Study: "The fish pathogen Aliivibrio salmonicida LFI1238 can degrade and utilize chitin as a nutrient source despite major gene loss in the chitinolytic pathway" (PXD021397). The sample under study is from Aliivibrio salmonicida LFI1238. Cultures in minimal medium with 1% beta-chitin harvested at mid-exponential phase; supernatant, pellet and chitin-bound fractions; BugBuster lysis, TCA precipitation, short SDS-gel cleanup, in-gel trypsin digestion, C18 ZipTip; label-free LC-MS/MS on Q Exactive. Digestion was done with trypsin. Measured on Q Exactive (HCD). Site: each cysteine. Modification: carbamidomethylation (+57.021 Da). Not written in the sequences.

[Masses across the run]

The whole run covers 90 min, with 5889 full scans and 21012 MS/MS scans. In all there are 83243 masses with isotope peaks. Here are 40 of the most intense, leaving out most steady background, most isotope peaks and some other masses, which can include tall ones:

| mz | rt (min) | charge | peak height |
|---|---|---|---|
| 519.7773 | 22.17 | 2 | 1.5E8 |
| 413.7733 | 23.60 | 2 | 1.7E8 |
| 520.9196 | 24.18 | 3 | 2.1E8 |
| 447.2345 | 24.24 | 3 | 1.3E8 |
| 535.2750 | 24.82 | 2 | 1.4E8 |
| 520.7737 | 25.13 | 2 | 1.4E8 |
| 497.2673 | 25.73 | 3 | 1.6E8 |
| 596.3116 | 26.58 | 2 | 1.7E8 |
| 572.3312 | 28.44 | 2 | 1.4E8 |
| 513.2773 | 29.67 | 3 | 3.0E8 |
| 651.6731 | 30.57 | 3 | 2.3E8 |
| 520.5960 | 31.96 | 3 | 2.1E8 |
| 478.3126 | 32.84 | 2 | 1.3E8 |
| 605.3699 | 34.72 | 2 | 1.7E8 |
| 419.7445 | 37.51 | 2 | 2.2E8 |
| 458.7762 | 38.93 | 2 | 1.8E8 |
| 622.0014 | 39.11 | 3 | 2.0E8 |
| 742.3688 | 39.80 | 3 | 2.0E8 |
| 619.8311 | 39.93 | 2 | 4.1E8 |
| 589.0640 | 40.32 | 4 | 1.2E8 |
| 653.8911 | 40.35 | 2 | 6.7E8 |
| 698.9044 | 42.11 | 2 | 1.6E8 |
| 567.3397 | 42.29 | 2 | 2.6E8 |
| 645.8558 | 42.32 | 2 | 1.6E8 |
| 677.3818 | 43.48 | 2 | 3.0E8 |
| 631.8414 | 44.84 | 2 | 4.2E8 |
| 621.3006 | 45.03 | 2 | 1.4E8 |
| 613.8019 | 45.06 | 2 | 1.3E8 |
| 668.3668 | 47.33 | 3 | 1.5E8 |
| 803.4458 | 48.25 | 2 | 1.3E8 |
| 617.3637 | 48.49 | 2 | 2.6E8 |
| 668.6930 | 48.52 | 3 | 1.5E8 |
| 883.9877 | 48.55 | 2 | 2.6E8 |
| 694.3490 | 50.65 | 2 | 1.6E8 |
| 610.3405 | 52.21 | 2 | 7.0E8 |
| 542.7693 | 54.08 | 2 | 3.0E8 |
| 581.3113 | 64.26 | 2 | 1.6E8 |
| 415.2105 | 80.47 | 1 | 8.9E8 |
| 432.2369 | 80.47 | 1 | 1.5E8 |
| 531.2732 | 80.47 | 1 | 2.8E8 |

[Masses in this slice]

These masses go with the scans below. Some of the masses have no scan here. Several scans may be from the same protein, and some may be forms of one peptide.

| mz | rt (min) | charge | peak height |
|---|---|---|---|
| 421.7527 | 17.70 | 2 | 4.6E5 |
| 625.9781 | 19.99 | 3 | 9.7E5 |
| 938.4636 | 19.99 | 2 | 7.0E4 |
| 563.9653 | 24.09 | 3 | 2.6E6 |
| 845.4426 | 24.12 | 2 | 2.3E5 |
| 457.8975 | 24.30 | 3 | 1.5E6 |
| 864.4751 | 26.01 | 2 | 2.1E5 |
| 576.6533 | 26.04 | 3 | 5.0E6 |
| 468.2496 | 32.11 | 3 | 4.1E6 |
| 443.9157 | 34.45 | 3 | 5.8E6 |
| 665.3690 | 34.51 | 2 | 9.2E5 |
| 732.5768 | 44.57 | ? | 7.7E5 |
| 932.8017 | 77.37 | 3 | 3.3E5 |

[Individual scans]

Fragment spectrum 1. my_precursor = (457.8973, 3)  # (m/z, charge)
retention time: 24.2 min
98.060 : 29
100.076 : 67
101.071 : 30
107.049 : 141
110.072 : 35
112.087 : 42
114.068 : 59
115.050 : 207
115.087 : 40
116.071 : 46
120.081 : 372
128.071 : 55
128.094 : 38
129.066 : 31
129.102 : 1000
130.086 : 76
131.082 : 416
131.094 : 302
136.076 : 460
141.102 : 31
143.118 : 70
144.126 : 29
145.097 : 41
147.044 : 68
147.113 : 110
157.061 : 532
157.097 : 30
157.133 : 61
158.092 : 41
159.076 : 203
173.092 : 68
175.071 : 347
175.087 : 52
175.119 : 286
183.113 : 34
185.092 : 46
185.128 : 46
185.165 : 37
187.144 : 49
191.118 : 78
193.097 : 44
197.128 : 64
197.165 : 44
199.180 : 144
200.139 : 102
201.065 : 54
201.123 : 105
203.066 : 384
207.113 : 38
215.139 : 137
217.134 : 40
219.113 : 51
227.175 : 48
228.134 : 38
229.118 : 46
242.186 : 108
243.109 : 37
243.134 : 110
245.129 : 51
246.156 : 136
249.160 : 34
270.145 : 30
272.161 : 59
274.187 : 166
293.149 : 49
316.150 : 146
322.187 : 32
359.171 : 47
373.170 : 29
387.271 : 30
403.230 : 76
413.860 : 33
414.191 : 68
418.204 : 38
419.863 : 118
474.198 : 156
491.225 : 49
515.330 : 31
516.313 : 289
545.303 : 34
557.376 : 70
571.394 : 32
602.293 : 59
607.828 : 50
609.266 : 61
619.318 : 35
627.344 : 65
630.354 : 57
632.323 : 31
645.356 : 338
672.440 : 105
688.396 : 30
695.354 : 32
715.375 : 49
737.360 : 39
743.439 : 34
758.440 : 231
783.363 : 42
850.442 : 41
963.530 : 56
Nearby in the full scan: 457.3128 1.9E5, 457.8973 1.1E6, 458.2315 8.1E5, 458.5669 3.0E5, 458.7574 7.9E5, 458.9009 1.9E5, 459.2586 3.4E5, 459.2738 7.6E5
Peak assignments: -
Sequence: no peptide assigned
Seems to contain ions of: SALEIEVR [z=2] - 159.076 [b_2]; 175.119 [y_1]; 272.161 [b_3]; 274.187 [y_2]; 403.230 [y_3]; 516.313 [y_4]; 645.356 [y_5]; 758.440 [y_6]

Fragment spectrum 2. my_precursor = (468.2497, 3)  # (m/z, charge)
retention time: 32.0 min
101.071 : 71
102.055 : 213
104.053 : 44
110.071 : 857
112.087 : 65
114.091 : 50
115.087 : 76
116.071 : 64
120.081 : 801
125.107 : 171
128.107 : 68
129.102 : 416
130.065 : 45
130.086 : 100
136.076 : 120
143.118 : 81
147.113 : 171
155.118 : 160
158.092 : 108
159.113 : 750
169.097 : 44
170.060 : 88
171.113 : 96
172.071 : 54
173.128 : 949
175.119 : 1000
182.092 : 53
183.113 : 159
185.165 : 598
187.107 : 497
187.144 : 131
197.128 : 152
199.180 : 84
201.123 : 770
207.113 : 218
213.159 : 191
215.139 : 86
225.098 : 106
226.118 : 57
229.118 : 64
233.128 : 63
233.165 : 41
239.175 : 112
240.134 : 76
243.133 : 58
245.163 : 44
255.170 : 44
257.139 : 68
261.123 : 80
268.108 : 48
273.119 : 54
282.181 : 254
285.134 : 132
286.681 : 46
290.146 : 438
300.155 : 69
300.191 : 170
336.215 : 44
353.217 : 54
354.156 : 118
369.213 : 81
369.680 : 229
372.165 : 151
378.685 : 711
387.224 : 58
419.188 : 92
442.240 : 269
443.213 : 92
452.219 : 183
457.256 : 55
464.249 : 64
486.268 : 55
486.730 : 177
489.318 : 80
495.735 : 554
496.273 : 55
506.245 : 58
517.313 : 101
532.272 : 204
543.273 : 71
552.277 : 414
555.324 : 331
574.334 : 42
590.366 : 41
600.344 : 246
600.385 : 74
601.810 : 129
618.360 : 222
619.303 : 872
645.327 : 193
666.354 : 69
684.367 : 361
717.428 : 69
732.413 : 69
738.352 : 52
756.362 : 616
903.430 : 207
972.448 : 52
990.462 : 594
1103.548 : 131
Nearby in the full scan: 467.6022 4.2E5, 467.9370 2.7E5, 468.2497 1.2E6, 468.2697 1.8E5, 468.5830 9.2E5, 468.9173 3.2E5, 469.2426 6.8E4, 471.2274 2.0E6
Peak assignments: 175.119 [y_1]; 290.146 [y_2]; 419.188 [y_3]; 532.272 [y_4]; 619.303 [y_5]; 756.362 [y_6]; 378.685 [y_6^2+]; 903.430 [y_7]; 452.219 [y_7^2+]; 990.462 [y_8]; 495.735 [y_8^2+]; 1103.548 [y_9]; 552.277 [y_9^2+]; 601.810 [y_10^2+]; 645.327 [y_11^2+]; 201.123 [b_2]; 300.191 [b_3]; 158.092 [y_1-NH3]; 273.119 [y_2-NH3]; 738.352 [y_6-H2O]; 369.680 [y_6-H2O^2+]; 443.213 [y_7-H2O^2+]; 972.448 [y_8-H2O]; 486.730 [y_8-H2O^2+]; 543.273 [y_9-H2O^2+]; 183.113 [b_2-H2O]; 282.181 [b_3-H2O]; 173.128 [a_2]; 159.113 [int. SV-CO]; 169.097 [int. SV-H2O]; 185.165 [int. VI-CO]; 187.107 [int. SV]; 213.159 [int. VI]; 215.139 [int. LE-CO]; 225.098 [int. HS]; 243.133 [int. LE]; 257.139 [int. FH-CO]; 285.134 [int. FH]; 354.156 [int. SFH-H2O]; 372.165 [int. SFH]; 387.224 [int. SVIS]; 102.055 [imm(E)]; 110.071 [imm(H)]; 112.087 [imm(R-NH3)]; 120.081 [imm(F)]
Sequence: LSVISFHSLEDR (confidence 99%)
From: Ribosomal RNA small subunit methyltransferase H (rsmH, B6ELI3)

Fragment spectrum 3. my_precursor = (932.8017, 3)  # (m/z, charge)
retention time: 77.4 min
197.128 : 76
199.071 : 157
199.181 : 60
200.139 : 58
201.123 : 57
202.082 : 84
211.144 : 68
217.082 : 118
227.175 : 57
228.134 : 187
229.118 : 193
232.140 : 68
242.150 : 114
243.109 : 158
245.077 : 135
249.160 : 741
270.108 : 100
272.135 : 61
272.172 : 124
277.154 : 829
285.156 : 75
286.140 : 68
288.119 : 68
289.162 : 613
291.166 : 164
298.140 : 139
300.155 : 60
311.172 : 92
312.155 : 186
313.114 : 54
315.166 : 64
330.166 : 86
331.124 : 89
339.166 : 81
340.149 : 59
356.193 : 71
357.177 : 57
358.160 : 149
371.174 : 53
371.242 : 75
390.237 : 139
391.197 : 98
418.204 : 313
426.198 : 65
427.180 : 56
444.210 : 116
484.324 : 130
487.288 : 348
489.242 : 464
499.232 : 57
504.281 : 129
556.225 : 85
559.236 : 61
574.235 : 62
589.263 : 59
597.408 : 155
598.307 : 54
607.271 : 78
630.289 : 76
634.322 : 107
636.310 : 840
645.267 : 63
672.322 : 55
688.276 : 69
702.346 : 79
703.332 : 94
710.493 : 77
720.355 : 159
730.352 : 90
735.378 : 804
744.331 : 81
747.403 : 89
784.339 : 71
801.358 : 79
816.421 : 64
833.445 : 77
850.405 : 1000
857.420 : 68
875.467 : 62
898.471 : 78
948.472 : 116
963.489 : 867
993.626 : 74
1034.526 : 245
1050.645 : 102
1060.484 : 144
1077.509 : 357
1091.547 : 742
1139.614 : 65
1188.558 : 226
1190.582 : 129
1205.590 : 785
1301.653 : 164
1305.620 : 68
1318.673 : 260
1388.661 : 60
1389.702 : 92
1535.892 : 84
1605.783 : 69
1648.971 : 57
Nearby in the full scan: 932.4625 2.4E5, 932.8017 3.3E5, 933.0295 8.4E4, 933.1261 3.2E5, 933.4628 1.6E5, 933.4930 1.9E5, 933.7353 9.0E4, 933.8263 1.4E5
Peak assignments: 232.140 [y_2]; 289.162 [y_3]; 418.204 [y_4]; 489.242 [y_5]; 636.310 [y_6]; 735.378 [y_7]; 850.405 [y_8]; 963.489 [y_9]; 1034.526 [y_10]; 1091.547 [y_11]; 1205.590 [y_12]; 1318.673 [y_13]; 1389.702 [y_14]; 1605.783 [y_16]; 277.154 [b_2]; 390.237 [b_3]; 504.281 [b_4]; 720.355 [b_6]; 833.445 [b_7]; 948.472 [b_8]; 1077.509 [b_9]; 1190.582 [b_10]; 1305.620 [b_11]; 272.135 [y_3-NH3]; 1188.558 [y_12-NH3]; 1301.653 [y_13-NH3]; 702.346 [b_6-H2O]; 703.332 [b_6-NH3]; 816.421 [b_7-NH3]; 1060.484 [b_9-NH3]; 1388.661 [b_12-H2O]; 249.160 [a_2]; 199.071 [int. SE-H2O]; 200.139 [int. IN-CO]; 201.123 [int. LD-CO]; 202.082 [int. NS]; 217.082 [int. SE]; 228.134 [int. IN]; 229.118 [int. LD]; 242.150 [int. GAL]; 243.109 [int. NGA]; 245.077 [int. DE]; 270.108 [int. DTA-H2O]; 285.156 [int. LNG]; 288.119 [int. DTA]; 300.155 [int. ALD]; 312.155 [int. SEL-H2O]; 313.114 [int. NSE-H2O]; 315.166 [int. INS]; 330.166 [int. SEL]; 331.124 [int. NSE]; 340.149 [int. ELD-H2O]; 356.193 [int. ALNG]; 357.177 [int. GALD]; 358.160 [int. ELD]; 391.197 [int. YIN]; 444.210 [int. INSE]
Sequence: IYINSELDEIDTALNGALDVFAEGGR as its M+1 isotope (confidence 99%)
From: Ribosomal RNA small subunit methyltransferase H (rsmH, B6ELI3)

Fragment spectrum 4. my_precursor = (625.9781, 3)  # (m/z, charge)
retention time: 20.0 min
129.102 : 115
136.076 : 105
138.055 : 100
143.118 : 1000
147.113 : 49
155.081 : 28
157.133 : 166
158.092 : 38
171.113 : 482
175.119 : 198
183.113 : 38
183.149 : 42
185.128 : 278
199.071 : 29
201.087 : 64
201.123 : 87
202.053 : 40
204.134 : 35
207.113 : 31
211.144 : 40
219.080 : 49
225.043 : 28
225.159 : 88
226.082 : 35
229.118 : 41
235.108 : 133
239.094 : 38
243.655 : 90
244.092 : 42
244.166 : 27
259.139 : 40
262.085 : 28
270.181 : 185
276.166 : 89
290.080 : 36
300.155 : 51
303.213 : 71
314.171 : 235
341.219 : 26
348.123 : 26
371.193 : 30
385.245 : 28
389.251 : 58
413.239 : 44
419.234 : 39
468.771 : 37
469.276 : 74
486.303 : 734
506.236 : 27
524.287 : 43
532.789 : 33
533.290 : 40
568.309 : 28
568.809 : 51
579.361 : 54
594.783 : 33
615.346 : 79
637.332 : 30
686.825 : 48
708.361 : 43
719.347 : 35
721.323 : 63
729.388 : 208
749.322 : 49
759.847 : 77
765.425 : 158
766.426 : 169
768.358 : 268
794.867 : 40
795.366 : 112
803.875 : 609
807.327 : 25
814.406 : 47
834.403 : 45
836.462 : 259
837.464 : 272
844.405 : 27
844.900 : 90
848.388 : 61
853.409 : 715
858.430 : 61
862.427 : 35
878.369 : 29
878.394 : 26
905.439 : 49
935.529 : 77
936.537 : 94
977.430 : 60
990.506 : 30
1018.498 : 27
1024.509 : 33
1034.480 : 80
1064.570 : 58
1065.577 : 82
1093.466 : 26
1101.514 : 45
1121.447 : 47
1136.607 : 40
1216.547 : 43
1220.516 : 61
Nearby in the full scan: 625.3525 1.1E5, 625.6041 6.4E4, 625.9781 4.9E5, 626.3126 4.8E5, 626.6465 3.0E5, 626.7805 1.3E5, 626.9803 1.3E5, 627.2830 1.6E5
Peak assignments: 175.119 [y_1]; 276.166 [y_2]; 389.251 [y_3]; 486.303 [y_4]; 243.655 [y_4^2+]; 615.346 [y_5]; 729.388 [y_6]; 858.430 [y_7]; 1101.514 [y_9]; 1216.547 [y_10]; 686.825 [y_11^2+]; 768.358 [y_12^2+]; 803.875 [y_13^2+]; 853.409 [y_14^2+]; 171.113 [b_2]; 270.181 [b_3]; 341.219 [b_4]; 1018.498 [b_9]; 158.092 [y_1-NH3]; 259.139 [y_2-NH3]; 469.276 [y_4-NH3]; 759.847 [y_12-NH3^2+]; 794.867 [y_13-H2O^2+]; 795.366 [y_13-NH3^2+]; 844.405 [y_14-H2O^2+]; 844.900 [y_14-NH3^2+]; 143.118 [a_2]; 990.506 [a_9]; 183.149 [int. PL-CO]; 207.113 [int. AY-CO]; 211.144 [int. PL]; 226.082 [int. NE-H2O]; 235.108 [int. AY]; 244.092 [int. NE]; 506.236 [int. AYRD]; 136.076 [imm(Y)]
Sequence: GIVAYRDNEENEPLTR (confidence 99%)
From: Ribosomal RNA small subunit methyltransferase H (rsmH, B6ELI3)
Likely co-fragmented peptide: LAEVAGEYLRK [z=2] - 147.113 [y_1]; 185.128 [b_2]; 303.213 [y_2]; 314.171 [b_3]; 413.239 [b_4]; 579.361 [y_4]; 765.425 [y_6]; 836.462 [y_7]; 935.529 [y_8]; 1064.570 [y_9]

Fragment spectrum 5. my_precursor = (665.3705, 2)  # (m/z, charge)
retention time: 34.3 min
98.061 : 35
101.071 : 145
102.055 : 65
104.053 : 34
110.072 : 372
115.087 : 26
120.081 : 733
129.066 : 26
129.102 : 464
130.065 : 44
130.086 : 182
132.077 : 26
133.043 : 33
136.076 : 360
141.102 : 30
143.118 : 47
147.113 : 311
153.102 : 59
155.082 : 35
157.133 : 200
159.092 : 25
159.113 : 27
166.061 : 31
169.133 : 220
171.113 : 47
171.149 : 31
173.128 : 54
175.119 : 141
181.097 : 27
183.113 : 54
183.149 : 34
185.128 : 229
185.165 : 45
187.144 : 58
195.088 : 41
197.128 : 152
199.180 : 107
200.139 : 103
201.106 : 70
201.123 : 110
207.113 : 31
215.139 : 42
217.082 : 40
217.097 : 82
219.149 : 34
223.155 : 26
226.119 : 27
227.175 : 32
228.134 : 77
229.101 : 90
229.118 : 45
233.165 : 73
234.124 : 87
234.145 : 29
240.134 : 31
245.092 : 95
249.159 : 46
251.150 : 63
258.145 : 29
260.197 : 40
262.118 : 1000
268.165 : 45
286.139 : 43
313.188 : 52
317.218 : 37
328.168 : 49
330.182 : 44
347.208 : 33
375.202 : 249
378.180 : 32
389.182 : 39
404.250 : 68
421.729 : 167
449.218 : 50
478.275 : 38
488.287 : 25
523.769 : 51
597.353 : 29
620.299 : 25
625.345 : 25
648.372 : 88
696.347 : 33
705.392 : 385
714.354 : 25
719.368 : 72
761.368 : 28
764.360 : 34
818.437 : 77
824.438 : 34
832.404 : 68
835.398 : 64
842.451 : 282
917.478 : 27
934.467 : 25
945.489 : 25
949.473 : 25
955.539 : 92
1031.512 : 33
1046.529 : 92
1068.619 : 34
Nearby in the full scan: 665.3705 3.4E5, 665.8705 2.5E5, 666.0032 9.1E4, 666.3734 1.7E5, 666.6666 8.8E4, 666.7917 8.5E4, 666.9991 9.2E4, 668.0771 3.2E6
Peak assignments: 147.113 [y_1]; 260.197 [y_2]; 317.218 [y_3]; 404.250 [y_4]; 648.372 [y_6]; 705.392 [y_7]; 842.451 [y_8]; 421.729 [y_8^2+]; 955.539 [y_9]; 478.275 [y_9^2+]; 1068.619 [y_10]; 262.118 [b_2]; 375.202 [b_3]; 488.287 [b_4]; 625.345 [b_5]; 129.102 [y_1-H2O]; 130.086 [y_1-NH3]; 824.438 [y_8-H2O]; 245.092 [b_2-NH3]; 234.124 [a_2]; 347.208 [a_3]; 597.353 [a_5]; 143.118 [int. GL-CO]; 155.082 [int. GP]; 171.113 [int. GL]; 195.088 [int. HG]; 199.180 [int. II-CO]; 200.139 [int. NI-CO]; 223.155 [int. IH-CO]; 227.175 [int. II]; 228.134 [int. NI]; 240.134 [int. SGL-H2O]; 251.150 [int. IH]; 258.145 [int. SGL]; 389.182 [int. GPFS]; 110.072 [imm(H)]; 120.081 [imm(F)]
Sequence: FNIIHGPFSGLK (confidence 99%)
From: Ribosomal RNA small subunit methyltransferase H (rsmH, B6ELI3)

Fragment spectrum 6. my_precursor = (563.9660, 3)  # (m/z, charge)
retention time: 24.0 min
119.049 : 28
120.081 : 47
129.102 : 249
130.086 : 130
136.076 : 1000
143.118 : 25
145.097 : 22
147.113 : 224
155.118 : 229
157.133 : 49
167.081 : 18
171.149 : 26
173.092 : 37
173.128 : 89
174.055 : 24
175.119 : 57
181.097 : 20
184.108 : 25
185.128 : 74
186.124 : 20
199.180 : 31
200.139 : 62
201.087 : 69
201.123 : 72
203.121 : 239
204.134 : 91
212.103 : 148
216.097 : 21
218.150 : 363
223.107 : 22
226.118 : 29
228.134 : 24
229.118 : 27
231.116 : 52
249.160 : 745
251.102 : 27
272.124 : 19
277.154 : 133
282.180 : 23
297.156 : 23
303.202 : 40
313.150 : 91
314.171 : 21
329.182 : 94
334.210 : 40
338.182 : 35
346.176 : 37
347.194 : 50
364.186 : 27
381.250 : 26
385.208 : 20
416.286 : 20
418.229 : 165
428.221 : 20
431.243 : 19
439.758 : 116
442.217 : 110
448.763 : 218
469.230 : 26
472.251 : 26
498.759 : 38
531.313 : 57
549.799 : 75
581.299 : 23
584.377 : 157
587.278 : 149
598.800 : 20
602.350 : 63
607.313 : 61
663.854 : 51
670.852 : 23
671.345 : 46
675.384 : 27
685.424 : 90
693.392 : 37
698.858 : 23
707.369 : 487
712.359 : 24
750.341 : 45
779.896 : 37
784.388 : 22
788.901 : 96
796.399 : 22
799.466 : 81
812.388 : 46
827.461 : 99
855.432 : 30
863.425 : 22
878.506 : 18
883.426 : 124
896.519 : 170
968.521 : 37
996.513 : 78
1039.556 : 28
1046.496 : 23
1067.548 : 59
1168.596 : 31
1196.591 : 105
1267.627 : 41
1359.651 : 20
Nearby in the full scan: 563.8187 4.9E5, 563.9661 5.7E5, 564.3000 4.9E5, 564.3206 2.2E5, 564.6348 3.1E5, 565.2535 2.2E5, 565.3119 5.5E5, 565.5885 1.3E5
Peak assignments: 147.113 [y_1]; 218.150 [y_2]; 347.194 [y_3]; 418.229 [y_4]; 531.313 [y_5]; 602.350 [y_6]; 827.461 [y_8]; 549.799 [y_10^2+]; 607.313 [y_11^2+]; 663.854 [y_12^2+]; 707.369 [y_13^2+]; 788.901 [y_14^2+]; 277.154 [b_2]; 364.186 [b_3]; 863.425 [b_7]; 129.102 [y_1-H2O]; 130.086 [y_1-NH3]; 200.139 [y_2-H2O]; 201.123 [y_2-NH3]; 329.182 [y_3-H2O]; 1196.591 [y_11-NH3]; 598.800 [y_11-NH3^2+]; 698.858 [y_13-NH3^2+]; 779.896 [y_14-H2O^2+]; 346.176 [b_3-H2O]; 249.160 [a_2]; 157.133 [int. AI-CO]; 173.092 [int. AE-CO]; 185.128 [int. AI]; 201.087 [int. AE]; 223.107 [int. YS-CO]; 226.118 [int. PQ]; 229.118 [int. ID]; 251.102 [int. YS]; 272.124 [int. AEA]; 297.156 [int. PQA]; 314.171 [int. IAE]; 385.208 [int. AIAE]; 472.251 [int. SIDR]; 136.076 [imm(Y)]
Sequence: LYSIDRDPQAIAEAK (confidence 99%)
From: Ribosomal RNA small subunit methyltransferase H (rsmH, B6ELI3)

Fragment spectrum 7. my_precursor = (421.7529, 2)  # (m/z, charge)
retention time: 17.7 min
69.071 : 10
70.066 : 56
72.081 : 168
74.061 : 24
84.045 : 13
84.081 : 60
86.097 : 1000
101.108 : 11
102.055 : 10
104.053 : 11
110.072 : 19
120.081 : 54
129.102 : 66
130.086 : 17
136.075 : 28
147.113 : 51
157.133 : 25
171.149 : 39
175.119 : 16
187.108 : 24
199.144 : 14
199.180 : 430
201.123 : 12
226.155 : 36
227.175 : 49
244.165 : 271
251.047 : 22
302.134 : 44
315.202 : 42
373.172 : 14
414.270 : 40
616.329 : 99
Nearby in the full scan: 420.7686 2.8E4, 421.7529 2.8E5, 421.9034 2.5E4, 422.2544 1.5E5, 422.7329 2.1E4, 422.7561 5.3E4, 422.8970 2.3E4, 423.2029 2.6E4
Peak assignments: 147.113 [y_1]; 244.165 [y_2]; 315.202 [y_3]; 414.270 [y_4]; 616.329 [y_6]; 227.175 [b_2]; 129.102 [y_1-H2O]; 130.086 [y_1-NH3]; 226.155 [y_2-H2O]; 199.180 [a_2]; 201.123 [int. IS]; 302.134 [int. SDV]; 373.172 [int. SDVA]; 70.066 [imm(P)]; 72.081 [imm(V)]; 84.081 [imm(K-NH3)]; 86.097 [imm(L/I)]; 101.108 [imm(K)]
Sequence: LISDVAPK (confidence 99%)
From: Ribosomal RNA small subunit methyltransferase H (rsmH, B6ELI3)

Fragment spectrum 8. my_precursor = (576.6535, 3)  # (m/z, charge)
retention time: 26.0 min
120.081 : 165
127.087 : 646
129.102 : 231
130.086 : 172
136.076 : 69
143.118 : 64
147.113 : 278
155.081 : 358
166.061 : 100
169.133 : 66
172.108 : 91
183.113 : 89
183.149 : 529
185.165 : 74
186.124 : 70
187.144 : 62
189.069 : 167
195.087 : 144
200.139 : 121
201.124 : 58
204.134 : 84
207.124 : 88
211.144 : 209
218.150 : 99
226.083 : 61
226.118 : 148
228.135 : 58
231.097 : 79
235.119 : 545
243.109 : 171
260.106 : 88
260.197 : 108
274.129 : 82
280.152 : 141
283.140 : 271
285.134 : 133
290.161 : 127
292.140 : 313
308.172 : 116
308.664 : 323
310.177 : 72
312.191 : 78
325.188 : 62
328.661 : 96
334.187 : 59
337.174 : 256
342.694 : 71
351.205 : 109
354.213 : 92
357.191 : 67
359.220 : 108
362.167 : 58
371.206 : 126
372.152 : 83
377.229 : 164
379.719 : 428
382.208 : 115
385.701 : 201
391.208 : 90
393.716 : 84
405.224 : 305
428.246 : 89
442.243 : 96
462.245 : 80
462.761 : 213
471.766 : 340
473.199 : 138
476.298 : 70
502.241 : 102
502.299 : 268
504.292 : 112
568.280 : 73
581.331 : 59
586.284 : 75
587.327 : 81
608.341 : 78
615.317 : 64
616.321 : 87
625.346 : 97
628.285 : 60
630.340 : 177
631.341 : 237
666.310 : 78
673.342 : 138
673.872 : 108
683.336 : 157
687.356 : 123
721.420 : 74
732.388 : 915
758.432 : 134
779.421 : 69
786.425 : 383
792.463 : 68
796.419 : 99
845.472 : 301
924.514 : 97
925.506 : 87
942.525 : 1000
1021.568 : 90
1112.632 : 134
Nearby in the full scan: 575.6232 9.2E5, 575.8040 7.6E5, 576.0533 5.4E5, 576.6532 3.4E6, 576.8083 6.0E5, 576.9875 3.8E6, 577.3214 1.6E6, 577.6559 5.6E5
Peak assignments: 147.113 [y_1]; 260.197 [y_2]; 502.299 [y_4]; 631.341 [y_5]; 732.388 [y_6]; 845.472 [y_7]; 942.525 [y_8]; 471.766 [y_8^2+]; 1112.632 [y_10]; 625.346 [y_11^2+]; 673.872 [y_12^2+]; 155.081 [b_2]; 283.140 [b_3]; 382.208 [b_4]; 616.321 [b_6]; 308.664 [b_6^2+]; 673.342 [b_7]; 337.174 [b_7^2+]; 786.425 [b_8]; 393.716 [b_8^2+]; 442.243 [b_9^2+]; 129.102 [y_1-H2O]; 130.086 [y_1-NH3]; 924.514 [y_8-H2O]; 925.506 [y_8-NH3]; 462.761 [y_8-H2O^2+]; 328.661 [b_7-NH3^2+]; 127.087 [a_2]; 354.213 [a_4]; 758.432 [a_8]; 183.149 [int. IP-CO]; 195.087 [int. HG]; 200.139 [int. QV-CO]; 207.124 [int. PH-CO]; 211.144 [int. IP]; 226.118 [int. PQ]; 228.135 [int. QV]; 231.097 [int. TE]; 235.119 [int. PH]; 243.109 [int. NQ]; 292.140 [int. PHG]; 308.172 [int. HGI]; 312.191 [int. PLT]; 325.188 [int. PQV]; 334.187 [int. VPH]; 372.152 [int. ENQ]; 391.208 [int. VPHG]; 405.224 [int. PHGI]; 462.245 [int. QVPH]; 473.199 [int. TENQ]; 683.336 [int. PLTENQ]
Sequence: GPQVPHGIPLTENQIK (confidence 99%)
From: Ribosomal RNA small subunit methyltransferase H (rsmH, B6ELI3)
Likely co-fragmented peptide: MGATALAQVYK [z=2] - 189.069 [b_2]; 260.106 [b_3]; 310.177 [y_2]; 608.341 [y_5]; 721.420 [y_6]; 792.463 [y_7]; 1021.568 [y_10]

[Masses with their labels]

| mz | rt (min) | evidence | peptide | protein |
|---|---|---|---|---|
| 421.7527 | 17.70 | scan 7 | LISDVAPK | rsmH |
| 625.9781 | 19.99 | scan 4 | GIVAYRDNEENEPLTR | rsmH |
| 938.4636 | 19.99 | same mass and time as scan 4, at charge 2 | GIVAYRDNEENEPLTR | rsmH |
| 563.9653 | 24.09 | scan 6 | LYSIDRDPQAIAEAK | rsmH |
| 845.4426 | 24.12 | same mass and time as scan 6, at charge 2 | LYSIDRDPQAIAEAK | rsmH |
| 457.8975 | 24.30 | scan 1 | no label | - |
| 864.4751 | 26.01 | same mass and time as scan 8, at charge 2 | GPQVPHGIPLTENQIK | rsmH |
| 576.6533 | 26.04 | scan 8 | GPQVPHGIPLTENQIK | rsmH |
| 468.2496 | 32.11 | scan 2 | LSVISFHSLEDR | rsmH |
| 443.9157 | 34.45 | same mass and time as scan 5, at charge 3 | FNIIHGPFSGLK | rsmH |
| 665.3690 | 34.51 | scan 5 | FNIIHGPFSGLK | rsmH |
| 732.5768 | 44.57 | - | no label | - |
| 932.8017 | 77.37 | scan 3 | IYINSELDEIDTALNGALDVFAEGGR as its M+1 isotope | rsmH |

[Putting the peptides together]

- Scans 2, 3, 4, 5, 6, 7 and 8: 7 peptides of Ribosomal RNA small subunit methyltransferase H (rsmH, B6ELI3). These scans cover residues 51-65, 72-83, 167-182, 189-196, 214-251 and 263-278 of its 316 residues.